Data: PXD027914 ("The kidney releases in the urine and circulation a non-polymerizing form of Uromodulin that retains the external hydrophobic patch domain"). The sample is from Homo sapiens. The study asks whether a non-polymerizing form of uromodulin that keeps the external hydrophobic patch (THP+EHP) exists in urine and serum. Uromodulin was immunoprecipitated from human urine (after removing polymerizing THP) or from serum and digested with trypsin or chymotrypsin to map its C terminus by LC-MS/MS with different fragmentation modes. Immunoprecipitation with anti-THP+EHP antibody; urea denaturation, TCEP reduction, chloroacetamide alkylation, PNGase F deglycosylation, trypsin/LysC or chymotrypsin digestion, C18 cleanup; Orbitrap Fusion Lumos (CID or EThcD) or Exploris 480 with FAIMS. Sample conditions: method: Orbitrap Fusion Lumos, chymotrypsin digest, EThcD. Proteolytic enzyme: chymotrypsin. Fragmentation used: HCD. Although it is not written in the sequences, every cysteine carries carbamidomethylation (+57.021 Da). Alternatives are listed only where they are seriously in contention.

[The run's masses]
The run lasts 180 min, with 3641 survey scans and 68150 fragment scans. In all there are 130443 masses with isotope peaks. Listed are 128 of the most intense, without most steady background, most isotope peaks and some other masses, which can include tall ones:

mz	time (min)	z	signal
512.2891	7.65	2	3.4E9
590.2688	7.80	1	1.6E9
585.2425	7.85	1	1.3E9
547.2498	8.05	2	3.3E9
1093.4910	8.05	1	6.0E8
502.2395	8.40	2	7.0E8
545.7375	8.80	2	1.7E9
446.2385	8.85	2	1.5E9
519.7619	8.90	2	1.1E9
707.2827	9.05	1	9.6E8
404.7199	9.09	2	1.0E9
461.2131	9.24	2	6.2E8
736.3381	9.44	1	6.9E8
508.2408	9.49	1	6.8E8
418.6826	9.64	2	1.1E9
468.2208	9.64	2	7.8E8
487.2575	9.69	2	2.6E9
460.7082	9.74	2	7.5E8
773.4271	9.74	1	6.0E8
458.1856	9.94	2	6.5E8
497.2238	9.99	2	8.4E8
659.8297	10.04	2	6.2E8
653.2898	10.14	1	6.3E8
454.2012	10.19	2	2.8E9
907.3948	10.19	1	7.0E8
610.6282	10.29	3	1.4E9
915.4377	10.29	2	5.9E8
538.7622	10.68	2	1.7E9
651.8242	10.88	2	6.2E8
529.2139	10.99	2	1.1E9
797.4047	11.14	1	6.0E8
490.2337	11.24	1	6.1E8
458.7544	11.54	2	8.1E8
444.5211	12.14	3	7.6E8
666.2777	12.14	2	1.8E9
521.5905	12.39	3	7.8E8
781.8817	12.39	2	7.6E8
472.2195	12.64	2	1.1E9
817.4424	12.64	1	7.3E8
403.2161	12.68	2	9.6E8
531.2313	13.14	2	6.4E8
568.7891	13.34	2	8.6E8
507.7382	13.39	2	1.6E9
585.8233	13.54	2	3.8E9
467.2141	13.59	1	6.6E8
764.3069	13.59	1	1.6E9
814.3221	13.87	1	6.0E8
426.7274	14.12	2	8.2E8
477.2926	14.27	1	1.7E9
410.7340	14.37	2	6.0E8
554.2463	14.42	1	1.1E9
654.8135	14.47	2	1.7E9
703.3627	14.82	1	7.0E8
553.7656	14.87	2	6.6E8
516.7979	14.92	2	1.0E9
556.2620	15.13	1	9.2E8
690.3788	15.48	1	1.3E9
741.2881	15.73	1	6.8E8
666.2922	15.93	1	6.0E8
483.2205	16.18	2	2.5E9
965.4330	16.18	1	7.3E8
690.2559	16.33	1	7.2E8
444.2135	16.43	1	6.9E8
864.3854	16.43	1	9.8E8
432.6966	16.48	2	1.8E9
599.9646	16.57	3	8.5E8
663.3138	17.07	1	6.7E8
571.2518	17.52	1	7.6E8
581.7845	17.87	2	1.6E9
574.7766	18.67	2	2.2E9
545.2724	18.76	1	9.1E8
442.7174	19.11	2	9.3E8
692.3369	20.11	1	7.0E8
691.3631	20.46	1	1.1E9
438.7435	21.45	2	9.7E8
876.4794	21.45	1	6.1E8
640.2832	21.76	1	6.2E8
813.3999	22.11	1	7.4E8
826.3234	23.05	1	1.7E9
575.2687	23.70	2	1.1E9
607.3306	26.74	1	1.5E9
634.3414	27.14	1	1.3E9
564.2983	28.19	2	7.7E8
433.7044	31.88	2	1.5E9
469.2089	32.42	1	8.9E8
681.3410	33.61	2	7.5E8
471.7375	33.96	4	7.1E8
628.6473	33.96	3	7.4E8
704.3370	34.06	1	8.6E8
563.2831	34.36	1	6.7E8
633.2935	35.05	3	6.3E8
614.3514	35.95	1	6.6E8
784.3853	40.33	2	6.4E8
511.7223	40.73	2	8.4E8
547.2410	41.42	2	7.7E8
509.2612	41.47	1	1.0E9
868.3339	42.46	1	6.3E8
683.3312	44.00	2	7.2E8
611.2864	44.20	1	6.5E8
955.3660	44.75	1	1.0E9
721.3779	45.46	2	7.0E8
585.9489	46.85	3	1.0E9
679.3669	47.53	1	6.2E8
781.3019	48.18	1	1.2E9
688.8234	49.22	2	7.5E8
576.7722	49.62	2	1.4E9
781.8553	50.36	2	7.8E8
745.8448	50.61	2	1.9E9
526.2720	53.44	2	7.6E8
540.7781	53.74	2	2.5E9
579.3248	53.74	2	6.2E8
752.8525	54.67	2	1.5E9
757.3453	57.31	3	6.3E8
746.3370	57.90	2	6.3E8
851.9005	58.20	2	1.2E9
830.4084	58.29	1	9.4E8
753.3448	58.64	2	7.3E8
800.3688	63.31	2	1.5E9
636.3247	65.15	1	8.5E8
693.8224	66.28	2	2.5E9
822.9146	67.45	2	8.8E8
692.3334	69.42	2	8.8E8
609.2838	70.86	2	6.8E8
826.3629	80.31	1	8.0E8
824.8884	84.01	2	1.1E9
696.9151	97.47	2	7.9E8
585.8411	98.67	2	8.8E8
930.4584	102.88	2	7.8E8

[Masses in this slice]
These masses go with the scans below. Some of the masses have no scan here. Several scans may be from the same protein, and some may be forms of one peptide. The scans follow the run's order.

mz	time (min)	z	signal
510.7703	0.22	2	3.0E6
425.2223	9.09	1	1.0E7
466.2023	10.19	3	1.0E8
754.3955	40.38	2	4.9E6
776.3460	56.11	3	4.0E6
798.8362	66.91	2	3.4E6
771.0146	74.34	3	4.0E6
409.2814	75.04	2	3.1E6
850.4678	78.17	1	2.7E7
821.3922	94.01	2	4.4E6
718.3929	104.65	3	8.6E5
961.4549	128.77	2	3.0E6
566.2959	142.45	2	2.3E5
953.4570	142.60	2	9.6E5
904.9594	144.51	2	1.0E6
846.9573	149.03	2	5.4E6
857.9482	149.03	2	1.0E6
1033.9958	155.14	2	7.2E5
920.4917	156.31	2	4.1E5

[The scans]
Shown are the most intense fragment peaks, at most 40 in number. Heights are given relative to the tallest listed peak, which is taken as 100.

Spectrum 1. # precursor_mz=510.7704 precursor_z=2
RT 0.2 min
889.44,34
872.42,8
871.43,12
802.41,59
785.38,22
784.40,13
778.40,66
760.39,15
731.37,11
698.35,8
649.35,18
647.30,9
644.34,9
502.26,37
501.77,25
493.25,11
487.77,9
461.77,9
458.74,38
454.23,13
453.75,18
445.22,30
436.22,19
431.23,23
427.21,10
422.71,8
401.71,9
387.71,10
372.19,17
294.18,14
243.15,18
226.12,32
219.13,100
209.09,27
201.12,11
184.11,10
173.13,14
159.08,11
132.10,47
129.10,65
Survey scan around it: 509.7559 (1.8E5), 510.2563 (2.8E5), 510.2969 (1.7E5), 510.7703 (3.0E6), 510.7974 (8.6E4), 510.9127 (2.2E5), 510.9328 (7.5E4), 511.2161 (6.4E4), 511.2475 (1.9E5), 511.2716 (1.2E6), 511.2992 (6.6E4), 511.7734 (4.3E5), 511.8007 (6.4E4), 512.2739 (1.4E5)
Putative peptide: NKEKGSSASL
Confidence in the match: 99%
Source protein: Solute carrier family 25 member 3 (SLC25A3, Q00325)
Fragment matches: 132.10 is y_1 | 159.08 is internal SA | 201.12 is y_2-H2O | 219.13 is y_2 | 226.12 is b_2-NH3 | 243.15 is b_2 | 372.19 is b_3 | 401.71 is b_8++ | 436.22 is b_9-H2O++ | 445.22 is b_9++ | 453.75 is y_9++ | 501.77 is p-H2O++ | 502.26 is p-NH3++ | 644.34 is b_6 | 649.35 is y_7 | 731.37 is b_7 | 760.39 is y_8-H2O | 778.40 is y_8 | 784.40 is b_8-H2O | 785.38 is b_8-NH3 | 802.41 is b_8 | 871.43 is b_9-H2O | 872.42 is b_9-NH3 | 889.44 is b_9

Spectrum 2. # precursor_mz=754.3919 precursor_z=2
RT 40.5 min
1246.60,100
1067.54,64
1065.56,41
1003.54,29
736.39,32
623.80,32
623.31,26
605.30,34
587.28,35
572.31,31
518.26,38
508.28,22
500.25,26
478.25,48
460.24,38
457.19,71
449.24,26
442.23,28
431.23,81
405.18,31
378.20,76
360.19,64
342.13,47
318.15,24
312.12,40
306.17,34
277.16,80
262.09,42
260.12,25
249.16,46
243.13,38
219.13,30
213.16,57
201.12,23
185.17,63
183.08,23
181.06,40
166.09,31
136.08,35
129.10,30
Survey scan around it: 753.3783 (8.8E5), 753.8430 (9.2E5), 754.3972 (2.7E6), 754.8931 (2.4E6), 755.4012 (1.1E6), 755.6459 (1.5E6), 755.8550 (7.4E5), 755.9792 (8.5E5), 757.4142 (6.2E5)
Putative peptide: VILKN[+0.9840]TSGSNQQAF
Confidence in the match: 35%
Alternative assignments: VILKNTSGSN[+0.9840]QQAF (prob. 20%)
Source protein: T-cell immunomodulatory protein (ITFG1, Q8TB96), if the peptide is right
Fragment matches (top candidate): 166.09 is y_1 | 185.17 is a_2 | 213.16 is b_2 | 508.28 is b_10++ | 572.31 is b_11++

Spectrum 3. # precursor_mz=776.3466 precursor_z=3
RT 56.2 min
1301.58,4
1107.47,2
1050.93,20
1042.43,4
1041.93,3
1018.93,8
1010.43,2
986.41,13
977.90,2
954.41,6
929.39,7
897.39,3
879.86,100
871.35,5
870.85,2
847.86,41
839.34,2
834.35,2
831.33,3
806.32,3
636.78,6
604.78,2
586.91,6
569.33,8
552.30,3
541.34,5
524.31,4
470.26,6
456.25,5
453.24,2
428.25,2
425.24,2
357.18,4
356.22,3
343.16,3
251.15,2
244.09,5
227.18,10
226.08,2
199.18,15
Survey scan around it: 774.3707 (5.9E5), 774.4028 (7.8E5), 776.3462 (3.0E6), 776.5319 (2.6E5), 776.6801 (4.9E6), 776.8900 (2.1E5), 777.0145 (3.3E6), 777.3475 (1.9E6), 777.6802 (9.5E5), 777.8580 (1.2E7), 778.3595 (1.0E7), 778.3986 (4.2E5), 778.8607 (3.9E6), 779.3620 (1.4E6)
Putative peptide: LLENVPCNN[+0.9840]ASCEEARRM[+15.9949]F
Confidence in the match: 65%
Alternative assignments: LLENVPCN[+0.9840]NASCEEARRM[+15.9949]F (prob. 25%)
Source protein: T-cell immunomodulatory protein (ITFG1, Q8TB96)
Fragment matches (top candidate): 199.18 is a_2 | 226.08 is internal EN-H2O | 227.18 is b_2 | 244.09 is internal EN | 343.16 is internal ENV | 356.22 is b_3 | 357.18 is internal LEN | 453.24 is b_4-NH3 | 456.25 is internal LENV | 470.26 is b_4 | 541.34 is a_5 | 552.30 is b_5-NH3 | 569.33 is b_5 | 604.78 is y_10-CH4SO++ | 636.78 is y_10++ | 831.33 is y_13++ | 847.86 is y_14-CH4SO++ | 870.85 is y_14-H2O++ | 871.35 is y_14-NH3++ | 879.86 is y_14++ | 897.39 is y_15-CH4SO++ | 929.39 is y_15++ | 954.41 is y_16-CH4SO++ | 977.90 is y_16-NH3++ | 986.41 is y_16++ | 1018.93 is y_17-CH4SO++ | 1041.93 is y_17-H2O++ | 1042.43 is y_17-NH3++ | 1050.93 is y_17++ | 1107.47 is y_18++

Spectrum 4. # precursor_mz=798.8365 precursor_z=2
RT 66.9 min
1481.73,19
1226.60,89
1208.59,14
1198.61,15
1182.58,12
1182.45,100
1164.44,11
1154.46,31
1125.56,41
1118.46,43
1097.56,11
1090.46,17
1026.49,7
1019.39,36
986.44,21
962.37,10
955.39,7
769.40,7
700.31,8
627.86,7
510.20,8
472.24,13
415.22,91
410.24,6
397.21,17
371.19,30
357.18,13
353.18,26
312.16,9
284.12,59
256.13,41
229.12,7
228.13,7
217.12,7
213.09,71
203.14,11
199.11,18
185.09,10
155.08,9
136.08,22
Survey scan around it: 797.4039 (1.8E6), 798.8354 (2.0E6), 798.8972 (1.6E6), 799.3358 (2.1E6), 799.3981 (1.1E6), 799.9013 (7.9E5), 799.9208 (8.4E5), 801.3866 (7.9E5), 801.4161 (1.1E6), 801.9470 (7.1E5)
Putative peptide: HIGDYNM[+15.9949]DGYPDAL
Confidence in the match: 90%
Source protein: T-cell immunomodulatory protein (ITFG1, Q8TB96)
Fragment matches: 136.08 is imm. Y | 203.14 is y_2 | 284.12 is internal PDA | 397.21 is y_4-H2O | 415.22 is y_4 | 510.20 is b_9++ | 700.31 is b_6 | 955.39 is b_9-CH4SO | 962.37 is b_8 | 1019.39 is b_9 | 1118.46 is b_10-CH4SO | 1154.46 is a_10 | 1164.44 is b_10-H2O | 1182.45 is b_10

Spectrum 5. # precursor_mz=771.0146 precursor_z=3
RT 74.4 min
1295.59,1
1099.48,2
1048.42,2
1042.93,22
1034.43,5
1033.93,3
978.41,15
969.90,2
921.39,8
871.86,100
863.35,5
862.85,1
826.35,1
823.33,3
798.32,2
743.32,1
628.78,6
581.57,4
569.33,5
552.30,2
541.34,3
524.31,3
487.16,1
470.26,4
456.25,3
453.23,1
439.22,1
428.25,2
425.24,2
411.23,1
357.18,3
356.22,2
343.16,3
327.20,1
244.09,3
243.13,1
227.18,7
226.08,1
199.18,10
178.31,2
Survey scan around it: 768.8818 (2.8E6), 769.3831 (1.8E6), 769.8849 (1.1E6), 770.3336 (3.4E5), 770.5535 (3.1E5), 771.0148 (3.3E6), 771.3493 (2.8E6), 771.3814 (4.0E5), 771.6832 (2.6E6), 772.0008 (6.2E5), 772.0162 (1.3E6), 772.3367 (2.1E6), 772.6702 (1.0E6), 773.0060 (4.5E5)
Putative peptide: LLENVPCNN[+0.9840]ASCEEARRMF
Confidence in the match: 70%
Alternative assignments: LLENVPCN[+0.9840]NASCEEARRMF (prob. 30%)
Source protein: T-cell immunomodulatory protein (ITFG1, Q8TB96)
Fragment matches (top candidate): 199.18 is a_2 | 226.08 is internal EN-H2O | 227.18 is b_2 | 243.13 is internal LE | 244.09 is internal EN | 343.16 is internal ENV | 356.22 is b_3 | 357.18 is internal LEN | 456.25 is internal LENV | 470.26 is b_4 | 487.16 is internal PCNN[+0.9840] | 541.34 is a_5 | 552.30 is b_5-NH3 | 569.33 is b_5 | 628.78 is y_10++ | 743.32 is y_12++ | 823.33 is y_13++ | 862.85 is y_14-H2O++ | 863.35 is y_14-NH3++ | 871.86 is y_14++ | 921.39 is y_15++ | 969.90 is y_16-NH3++ | 978.41 is y_16++ | 1033.93 is y_17-H2O++ | 1034.43 is y_17-NH3++ | 1042.93 is y_17++ | 1099.48 is y_18++

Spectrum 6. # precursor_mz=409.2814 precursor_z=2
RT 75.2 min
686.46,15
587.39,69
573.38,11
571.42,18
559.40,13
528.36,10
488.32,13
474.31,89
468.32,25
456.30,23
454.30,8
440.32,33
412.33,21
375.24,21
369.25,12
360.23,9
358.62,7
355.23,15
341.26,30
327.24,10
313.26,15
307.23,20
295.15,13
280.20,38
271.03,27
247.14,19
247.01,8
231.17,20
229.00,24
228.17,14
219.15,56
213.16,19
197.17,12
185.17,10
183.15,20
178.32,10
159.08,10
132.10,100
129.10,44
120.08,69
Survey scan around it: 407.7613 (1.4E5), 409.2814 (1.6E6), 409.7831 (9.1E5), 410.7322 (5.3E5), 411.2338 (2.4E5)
Putative peptide: FVKVIVL
Confidence in the match: 99%
Source protein: T-cell immunomodulatory protein (ITFG1, Q8TB96)
Fragment matches: 120.08 is imm. F | 132.10 is y_1 | 213.16 is y_2-H2O | 219.15 is a_2 | 228.17 is internal VK | 231.17 is y_2 | 247.14 is b_2 | 327.24 is internal VKV | 341.26 is internal KVI | 375.24 is b_3 | 440.32 is internal VKVI | 456.30 is b_4-H2O | 474.31 is b_4 | 559.40 is a_5 | 571.42 is y_5 | 587.39 is b_5 | 686.46 is b_6

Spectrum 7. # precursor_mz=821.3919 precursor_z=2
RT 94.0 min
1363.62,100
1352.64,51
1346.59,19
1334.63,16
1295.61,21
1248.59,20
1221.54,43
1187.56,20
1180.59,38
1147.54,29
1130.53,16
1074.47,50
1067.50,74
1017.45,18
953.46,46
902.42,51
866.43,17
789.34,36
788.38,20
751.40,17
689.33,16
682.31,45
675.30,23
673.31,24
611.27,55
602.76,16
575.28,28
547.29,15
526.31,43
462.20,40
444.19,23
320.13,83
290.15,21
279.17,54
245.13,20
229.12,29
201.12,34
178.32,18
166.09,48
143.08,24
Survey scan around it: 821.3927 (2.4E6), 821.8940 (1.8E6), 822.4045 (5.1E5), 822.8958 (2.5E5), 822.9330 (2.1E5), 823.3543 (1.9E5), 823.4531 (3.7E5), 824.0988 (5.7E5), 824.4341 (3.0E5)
Putative peptide: AAFGDLNSDKQTDLF
Confidence in the match: 99%
Source protein: T-cell immunomodulatory protein (ITFG1, Q8TB96)
Fragment matches: 143.08 is b_2 | 166.09 is y_1 | 201.12 is internal DL-CO | 229.12 is internal DL | 279.17 is y_2 | 290.15 is b_3 | 320.13 is internal FGD | 444.19 is b_5-H2O | 462.20 is b_5 | 547.29 is a_6 | 575.28 is b_6 | 673.31 is b_13-H2O++ | 682.31 is b_13++ | 689.33 is b_7 | 751.40 is y_6 | 866.43 is y_7 | 953.46 is y_8 | 1067.50 is y_9 | 1147.54 is b_11 | 1180.59 is y_10 | 1248.59 is b_12 | 1295.61 is y_11 | 1334.63 is y_12-H2O | 1346.59 is b_13-NH3 | 1352.64 is y_12 | 1363.62 is b_13

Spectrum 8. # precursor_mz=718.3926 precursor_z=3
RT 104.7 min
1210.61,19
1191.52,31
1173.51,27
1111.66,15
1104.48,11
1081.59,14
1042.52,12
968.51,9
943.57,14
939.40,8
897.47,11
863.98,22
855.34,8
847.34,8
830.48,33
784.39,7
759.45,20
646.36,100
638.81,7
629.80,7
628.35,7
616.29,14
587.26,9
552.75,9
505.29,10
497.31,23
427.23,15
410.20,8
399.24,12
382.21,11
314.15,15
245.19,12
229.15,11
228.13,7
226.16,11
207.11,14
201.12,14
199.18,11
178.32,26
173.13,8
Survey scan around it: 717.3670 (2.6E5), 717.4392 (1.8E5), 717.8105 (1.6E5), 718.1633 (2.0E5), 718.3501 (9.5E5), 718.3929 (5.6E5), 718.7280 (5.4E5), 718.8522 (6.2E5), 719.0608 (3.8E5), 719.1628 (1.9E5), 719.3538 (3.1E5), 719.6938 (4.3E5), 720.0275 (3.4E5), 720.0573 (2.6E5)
Putative peptide: AGANISGDLKDPAIAIPKGTLM
Confidence in the match: 90%
Source protein: Solute carrier family 12 member 3 (SLC12A3, P55017)
Fragment matches: 173.13 is internal IS-CO | 201.12 is internal IS | 226.16 is internal PK | 228.13 is internal NI | 314.15 is b_4 | 399.24 is a_5 | 410.20 is b_5-NH3 | 427.23 is b_5 | 497.31 is internal PKGTL | 628.35 is y_6-H2O | 646.36 is y_6 | 759.45 is y_7 | 830.48 is y_8 | 863.98 is y_17++ | 943.57 is y_9 | 1042.52 is b_11 | 1111.66 is y_11 | 1210.61 is b_13

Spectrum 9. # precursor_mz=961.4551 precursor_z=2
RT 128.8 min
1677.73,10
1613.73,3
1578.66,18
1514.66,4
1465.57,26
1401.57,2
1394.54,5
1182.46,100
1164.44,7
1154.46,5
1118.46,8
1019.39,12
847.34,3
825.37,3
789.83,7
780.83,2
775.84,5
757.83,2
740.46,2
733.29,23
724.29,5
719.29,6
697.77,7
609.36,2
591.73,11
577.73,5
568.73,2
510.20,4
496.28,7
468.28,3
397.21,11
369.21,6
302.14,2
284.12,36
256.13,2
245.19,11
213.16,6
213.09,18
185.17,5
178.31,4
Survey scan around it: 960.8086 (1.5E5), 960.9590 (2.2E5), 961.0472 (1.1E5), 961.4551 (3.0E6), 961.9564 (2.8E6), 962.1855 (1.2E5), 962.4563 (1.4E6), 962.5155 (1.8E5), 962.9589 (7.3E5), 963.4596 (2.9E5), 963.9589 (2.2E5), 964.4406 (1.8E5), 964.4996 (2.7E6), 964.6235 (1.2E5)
Relative to scan 4, the neutral mass is about 325.24 Da heavier. Recurring here: that scan's b_9, b_9++ and b_10. Shifted by that mass: that scan's y_4 to 740.46 (y_7 here).
Putative peptide: HIGDYNM[+15.9949]DGYPDALVIL
Confidence in the match: 90%
Source protein: T-cell immunomodulatory protein (ITFG1, Q8TB96)
Fragment matches: 185.17 is internal LV-CO | 213.09 is internal PD | 213.16 is internal LV | 245.19 is y_2 | 284.12 is internal PDA | 397.21 is internal PDAL | 496.28 is internal PDALV | 510.20 is b_9++ | 591.73 is b_10++ | 609.36 is internal PDALVI | 697.77 is b_12++ | 724.29 is b_13-H2O++ | 733.29 is b_13++ | 740.46 is y_7 | 780.83 is b_14-H2O++ | 789.83 is b_14++ | 847.34 is b_7 | 1019.39 is b_9 | 1118.46 is b_10-CH4SO | 1154.46 is a_10 | 1164.44 is b_10-H2O | 1182.46 is b_10 | 1394.54 is b_12 | 1401.57 is b_13-CH4SO | 1465.57 is b_13 | 1514.66 is b_14-CH4SO | 1578.66 is b_14 | 1613.73 is b_15-CH4SO | 1677.73 is b_15

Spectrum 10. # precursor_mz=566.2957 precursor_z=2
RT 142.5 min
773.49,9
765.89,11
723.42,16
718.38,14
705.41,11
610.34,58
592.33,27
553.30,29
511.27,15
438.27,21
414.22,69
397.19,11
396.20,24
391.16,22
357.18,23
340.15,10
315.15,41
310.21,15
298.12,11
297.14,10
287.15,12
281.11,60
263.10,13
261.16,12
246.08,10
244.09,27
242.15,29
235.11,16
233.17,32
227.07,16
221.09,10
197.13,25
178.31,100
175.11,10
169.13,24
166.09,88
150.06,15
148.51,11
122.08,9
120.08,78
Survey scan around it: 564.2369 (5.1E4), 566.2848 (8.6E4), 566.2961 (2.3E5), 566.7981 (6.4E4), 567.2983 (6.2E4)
Putative peptide: QWVPVLQDF
Confidence in the match: 99%
Source protein: T-cell immunomodulatory protein (ITFG1, Q8TB96)
Fragment matches: 120.08 is imm. F | 166.09 is y_1 | 169.13 is internal VP-CO | 197.13 is internal VP | 242.15 is internal LQ | 244.09 is internal QD | 263.10 is y_2-H2O | 281.11 is y_2 | 287.15 is a_2 | 297.14 is b_2-H2O | 298.12 is b_2-NH3 | 310.21 is internal PVL | 315.15 is b_2 | 357.18 is internal LQD | 391.16 is y_3-H2O | 396.20 is b_3-H2O | 397.19 is b_3-NH3 | 414.22 is b_3 | 438.27 is internal PVLQ | 511.27 is b_4 | 553.30 is internal PVLQD | 592.33 is b_5-H2O | 610.34 is b_5 | 705.41 is b_6-H2O | 718.38 is y_6 | 723.42 is b_6

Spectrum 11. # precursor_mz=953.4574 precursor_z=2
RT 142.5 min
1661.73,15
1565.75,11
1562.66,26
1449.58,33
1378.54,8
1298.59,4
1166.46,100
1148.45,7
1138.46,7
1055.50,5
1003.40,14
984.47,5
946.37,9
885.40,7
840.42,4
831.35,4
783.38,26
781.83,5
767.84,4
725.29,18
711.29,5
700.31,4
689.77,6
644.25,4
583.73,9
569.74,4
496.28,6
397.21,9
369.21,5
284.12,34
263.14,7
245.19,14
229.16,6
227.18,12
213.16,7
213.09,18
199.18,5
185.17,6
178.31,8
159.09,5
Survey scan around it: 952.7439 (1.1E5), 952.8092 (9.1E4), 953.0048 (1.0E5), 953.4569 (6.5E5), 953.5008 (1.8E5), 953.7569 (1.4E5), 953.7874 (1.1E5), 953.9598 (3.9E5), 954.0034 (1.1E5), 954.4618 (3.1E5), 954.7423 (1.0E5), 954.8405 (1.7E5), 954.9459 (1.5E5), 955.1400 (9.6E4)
Against scan 9, this peptide measures about 16.00 Da lighter. The peaks in common include that scan's y_2. Moved by the same mass, divided by the ion's charge: scan 9's b_7 to 831.35, b_9 to 1003.40, b_10 to 1166.46, b_10++ to 583.73, b_12 to 1378.54.
Putative peptide: HIGDYNMDGYPDALVIL
Confidence in the match: 99%
Source protein: T-cell immunomodulatory protein (ITFG1, Q8TB96)
Fragment matches: 185.17 is internal LV-CO | 213.09 is internal PD | 213.16 is internal LV | 227.18 is y_2-H2O | 245.19 is y_2 | 284.12 is internal PDA | 397.21 is internal PDAL | 496.28 is internal PDALV | 583.73 is b_10++ | 689.77 is b_12++ | 700.31 is b_6 | 725.29 is b_13++ | 781.83 is b_14++ | 831.35 is b_7 | 946.37 is b_8 | 1003.40 is b_9 | 1138.46 is a_10 | 1148.45 is b_10-H2O | 1166.46 is b_10 | 1378.54 is b_12 | 1449.58 is b_13 | 1562.66 is b_14 | 1661.73 is b_15

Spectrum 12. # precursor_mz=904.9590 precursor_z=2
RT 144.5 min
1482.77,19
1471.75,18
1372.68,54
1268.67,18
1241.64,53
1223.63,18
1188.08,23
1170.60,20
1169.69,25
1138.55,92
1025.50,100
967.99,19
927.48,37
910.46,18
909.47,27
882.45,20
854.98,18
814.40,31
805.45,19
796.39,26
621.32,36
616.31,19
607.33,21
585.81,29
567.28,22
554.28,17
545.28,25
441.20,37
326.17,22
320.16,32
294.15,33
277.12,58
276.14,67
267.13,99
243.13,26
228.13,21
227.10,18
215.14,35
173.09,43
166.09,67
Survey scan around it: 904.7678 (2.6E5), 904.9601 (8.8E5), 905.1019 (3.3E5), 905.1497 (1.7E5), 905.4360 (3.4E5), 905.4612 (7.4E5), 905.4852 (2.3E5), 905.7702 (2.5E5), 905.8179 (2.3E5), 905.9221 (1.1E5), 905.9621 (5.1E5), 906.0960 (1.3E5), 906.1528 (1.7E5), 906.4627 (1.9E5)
Putative peptide: ELTDLNQIKDAMVATF
Confidence in the match: 99%
Source protein: T-cell immunomodulatory protein (ITFG1, Q8TB96)
Fragment matches: 166.09 is y_1 | 173.09 is internal AT | 215.14 is a_2 | 228.13 is internal LN | 243.13 is b_2 | 267.13 is y_2 | 320.16 is y_3-H2O | 326.17 is b_3-H2O | 441.20 is b_4-H2O | 554.28 is b_5-H2O | 585.81 is b_10++ | 621.32 is b_11++ | 796.39 is b_7-H2O | 814.40 is b_7 | 882.45 is y_8 | 909.47 is b_8-H2O | 910.46 is b_8-NH3 | 927.48 is b_8 | 1170.60 is b_10 | 1223.63 is b_11-H2O | 1241.64 is b_11 | 1372.68 is b_12 | 1471.75 is b_13

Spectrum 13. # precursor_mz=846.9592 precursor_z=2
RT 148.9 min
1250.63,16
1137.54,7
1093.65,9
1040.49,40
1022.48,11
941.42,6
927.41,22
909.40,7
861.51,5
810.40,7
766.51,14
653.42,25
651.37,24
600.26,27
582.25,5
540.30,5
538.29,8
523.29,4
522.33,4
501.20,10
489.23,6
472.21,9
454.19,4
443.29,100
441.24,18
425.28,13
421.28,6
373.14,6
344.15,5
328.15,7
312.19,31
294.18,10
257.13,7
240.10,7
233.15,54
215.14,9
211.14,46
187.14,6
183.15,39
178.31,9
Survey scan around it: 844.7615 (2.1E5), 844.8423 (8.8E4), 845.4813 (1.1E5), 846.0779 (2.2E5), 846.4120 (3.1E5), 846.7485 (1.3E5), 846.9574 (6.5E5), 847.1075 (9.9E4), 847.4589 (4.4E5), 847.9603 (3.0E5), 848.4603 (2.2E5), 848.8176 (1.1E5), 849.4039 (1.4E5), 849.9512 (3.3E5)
Putative peptide: VDEQQPTEIPIPITL
Confidence in the match: 99%
Source protein: T-cell immunomodulatory protein (ITFG1, Q8TB96)
Fragment matches: 183.15 is internal IP-CO | 211.14 is internal IP | 215.14 is y_2-H2O | 233.15 is y_2 | 257.13 is internal QQ | 294.18 is internal PIT-H2O | 312.19 is internal PIT | 328.15 is internal PTE | 344.15 is b_3 | 373.14 is internal DEQ | 421.28 is internal IPIP | 425.28 is y_4-H2O | 441.24 is internal PTEI | 443.29 is y_4 | 454.19 is b_4-H2O | 472.21 is b_4 | 501.20 is internal DEQQ | 522.33 is internal PIPIT | 538.29 is internal PTEIP | 582.25 is b_5-H2O | 600.26 is b_5 | 651.37 is internal PTEIPI | 653.42 is y_6 | 766.51 is y_7 | 909.40 is b_8-H2O | 927.41 is b_8 | 1022.48 is b_9-H2O | 1040.49 is b_9 | 1093.65 is y_10 | 1137.54 is b_10 | 1250.63 is b_11

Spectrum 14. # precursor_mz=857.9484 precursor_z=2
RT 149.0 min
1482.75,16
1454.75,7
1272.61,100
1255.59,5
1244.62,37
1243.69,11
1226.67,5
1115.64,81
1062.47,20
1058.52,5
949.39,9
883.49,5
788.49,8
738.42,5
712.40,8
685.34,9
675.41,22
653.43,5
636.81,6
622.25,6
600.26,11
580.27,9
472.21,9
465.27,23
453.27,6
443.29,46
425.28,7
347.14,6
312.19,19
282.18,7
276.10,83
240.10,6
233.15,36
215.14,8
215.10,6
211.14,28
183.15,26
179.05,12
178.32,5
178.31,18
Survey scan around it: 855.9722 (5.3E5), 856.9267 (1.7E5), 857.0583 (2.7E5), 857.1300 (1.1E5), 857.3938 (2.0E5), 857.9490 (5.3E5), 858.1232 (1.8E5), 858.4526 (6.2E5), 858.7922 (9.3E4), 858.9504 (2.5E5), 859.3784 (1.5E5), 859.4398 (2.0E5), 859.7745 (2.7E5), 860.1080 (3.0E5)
Relative to scan 13, this peptide measures about 21.98 Da heavier. Shared peaks include scan 13's b_4, b_5, y_2, y_4 and y_6. Moved by the same mass: that scan's b_8 to 949.39, b_9 to 1062.47, b_11 to 1272.61, y_10 to 1115.64.
Putative peptide: VDEQQPTEIPIPITL + a sodium ion in place of a proton (+21.982 Da) (site open)
Confidence in the match: 90%
Source protein: T-cell immunomodulatory protein (ITFG1, Q8TB96)
Fragment matches: 183.15 is internal IP-CO | 211.14 is internal IP | 215.10 is b_2 | 215.14 is y_2-H2O | 233.15 is y_2 | 312.19 is internal PIT | 425.28 is y_4-H2O | 443.29 is y_4 | 472.21 is b_4 | 600.26 is b_5 | 653.43 is y_6 | 949.39 is b_8 | 1062.47 is b_9 | 1115.64 is y_10 | 1226.67 is y_11-NH3 | 1243.69 is y_11 | 1244.62 is a_11 | 1255.59 is b_11-NH3 | 1272.61 is b_11 | 1454.75 is a_13 | 1482.75 is b_13

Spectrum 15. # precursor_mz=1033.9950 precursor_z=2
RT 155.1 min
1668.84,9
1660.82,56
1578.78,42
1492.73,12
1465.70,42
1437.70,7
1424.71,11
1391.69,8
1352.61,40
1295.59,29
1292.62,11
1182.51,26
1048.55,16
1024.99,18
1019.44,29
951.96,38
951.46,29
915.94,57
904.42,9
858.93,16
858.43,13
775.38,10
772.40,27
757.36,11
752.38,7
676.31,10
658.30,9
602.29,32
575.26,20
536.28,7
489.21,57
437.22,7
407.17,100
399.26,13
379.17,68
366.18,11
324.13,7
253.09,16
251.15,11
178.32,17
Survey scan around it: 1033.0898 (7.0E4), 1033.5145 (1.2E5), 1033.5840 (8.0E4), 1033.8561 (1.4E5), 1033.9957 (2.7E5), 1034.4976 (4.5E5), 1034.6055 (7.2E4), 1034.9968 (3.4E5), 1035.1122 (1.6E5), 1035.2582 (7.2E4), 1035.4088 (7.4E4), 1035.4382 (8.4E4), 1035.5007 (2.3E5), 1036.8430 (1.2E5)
Putative peptide: [-17.0265]-QSAHPATVEDYIGILHDAF
Confidence in the match: 99%
Source protein: Solute carrier family 12 member 3 (SLC12A3, P55017)
Fragment matches: 251.15 is internal LH | 253.09 is internal HD | 324.13 is internal HDA | 366.18 is internal LHD | 379.17 is a_4 | 407.17 is b_4 | 437.22 is internal LHDA | 489.21 is y_4 | 575.26 is b_6 | 602.29 is y_5 | 658.30 is b_7-H2O | 676.31 is b_7 | 757.36 is b_8-H2O | 772.40 is y_7 | 775.38 is b_8 | 858.43 is b_16++ | 858.93 is b_16++ iso1 | 904.42 is b_9 | 915.94 is b_17++ | 951.46 is b_18++ | 951.96 is b_18++ iso1 | 1019.44 is b_10 | 1024.99 is p-H2O++ | 1048.55 is y_9 | 1182.51 is b_11 | 1292.62 is y_11 | 1295.59 is b_12 | 1352.61 is b_13 | 1391.69 is y_12 | 1437.70 is a_14 | 1465.70 is b_14 | 1492.73 is y_13 | 1578.78 is b_15 | 1660.82 is y_15

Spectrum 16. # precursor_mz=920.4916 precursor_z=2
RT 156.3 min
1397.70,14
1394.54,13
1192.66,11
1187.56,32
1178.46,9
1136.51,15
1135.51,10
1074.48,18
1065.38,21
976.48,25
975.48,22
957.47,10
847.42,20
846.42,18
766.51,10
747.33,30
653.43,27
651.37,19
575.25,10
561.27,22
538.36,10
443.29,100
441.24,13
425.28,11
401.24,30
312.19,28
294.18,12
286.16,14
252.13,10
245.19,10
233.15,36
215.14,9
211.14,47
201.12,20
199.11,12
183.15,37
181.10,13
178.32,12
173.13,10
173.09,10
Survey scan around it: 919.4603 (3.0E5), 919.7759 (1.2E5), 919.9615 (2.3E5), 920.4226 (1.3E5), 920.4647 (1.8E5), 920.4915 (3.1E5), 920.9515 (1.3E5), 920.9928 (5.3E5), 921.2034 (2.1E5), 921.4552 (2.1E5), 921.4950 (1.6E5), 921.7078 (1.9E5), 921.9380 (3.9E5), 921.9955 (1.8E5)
Compared with scan 13, this peptide measures about 147.06 Da heavier. The peaks in common include scan 13's y_2, y_4, y_6 and y_7. Moved by the same mass: scan 13's b_5 to 747.33 (b_6 here), b_8 to 1074.48 (b_9 here), b_9 to 1187.56 (b_10 here), b_11 to 1397.70 (b_12 here).
Putative peptide: FVDEQQPTEIPIPITL
Confidence in the match: 90%
Source protein: T-cell immunomodulatory protein (ITFG1, Q8TB96)
Fragment matches: 215.14 is y_2-H2O | 233.15 is y_2 | 294.18 is internal PIT-H2O | 312.19 is internal PIT | 425.28 is y_4-H2O | 441.24 is internal PTEI | 443.29 is y_4 | 538.36 is y_5-H2O | 651.37 is internal PTEIPI | 653.43 is y_6 | 747.33 is b_6 | 766.51 is y_7 | 1074.48 is b_9 | 1187.56 is b_10 | 1397.70 is b_12

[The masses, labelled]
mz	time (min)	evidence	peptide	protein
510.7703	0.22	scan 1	NKEKGSSASL	SLC25A3
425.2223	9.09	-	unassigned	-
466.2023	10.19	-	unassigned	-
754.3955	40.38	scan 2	VILKN[+0.9840]TSGSNQQAF (only a guess)	ITFG1, if the peptide is right
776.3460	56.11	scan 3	LLENVPCNN[+0.9840]ASCEEARRM[+15.9949]F (site uncertain)	ITFG1
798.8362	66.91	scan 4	HIGDYNM[+15.9949]DGYPDAL	ITFG1
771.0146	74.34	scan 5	LLENVPCNN[+0.9840]ASCEEARRMF (site uncertain)	ITFG1
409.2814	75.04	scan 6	FVKVIVL	ITFG1
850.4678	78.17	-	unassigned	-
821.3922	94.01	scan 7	AAFGDLNSDKQTDLF	ITFG1
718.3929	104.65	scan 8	AGANISGDLKDPAIAIPKGTLM	SLC12A3
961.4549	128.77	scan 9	HIGDYNM[+15.9949]DGYPDALVIL	ITFG1
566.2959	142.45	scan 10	QWVPVLQDF	ITFG1
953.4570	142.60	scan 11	HIGDYNMDGYPDALVIL	ITFG1
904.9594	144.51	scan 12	ELTDLNQIKDAMVATF	ITFG1
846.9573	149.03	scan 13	VDEQQPTEIPIPITL	ITFG1
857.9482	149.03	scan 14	VDEQQPTEIPIPITL + a sodium ion in place of a proton (+21.982 Da) (site open)	ITFG1
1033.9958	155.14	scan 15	[-17.0265]-QSAHPATVEDYIGILHDAF	SLC12A3
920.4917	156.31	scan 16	FVDEQQPTEIPIPITL	ITFG1

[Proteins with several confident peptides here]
- Scans 3, 4, 5, 6, 7, 9, 10, 11, 12, 13, 14 and 16: 9 peptides of T-cell immunomodulatory protein (ITFG1, Q8TB96). These scans cover residues 51-65, 299-307, 319-351, 363-381, 386-401 and 439-445 of its 612 residues. Scan 2 may belong here too.
- Scans 8 and 15: 2 peptides of Solute carrier family 12 member 3 (SLC12A3, P55017). These scans cover residues 356-377 and 747-765 of its 1021 residues.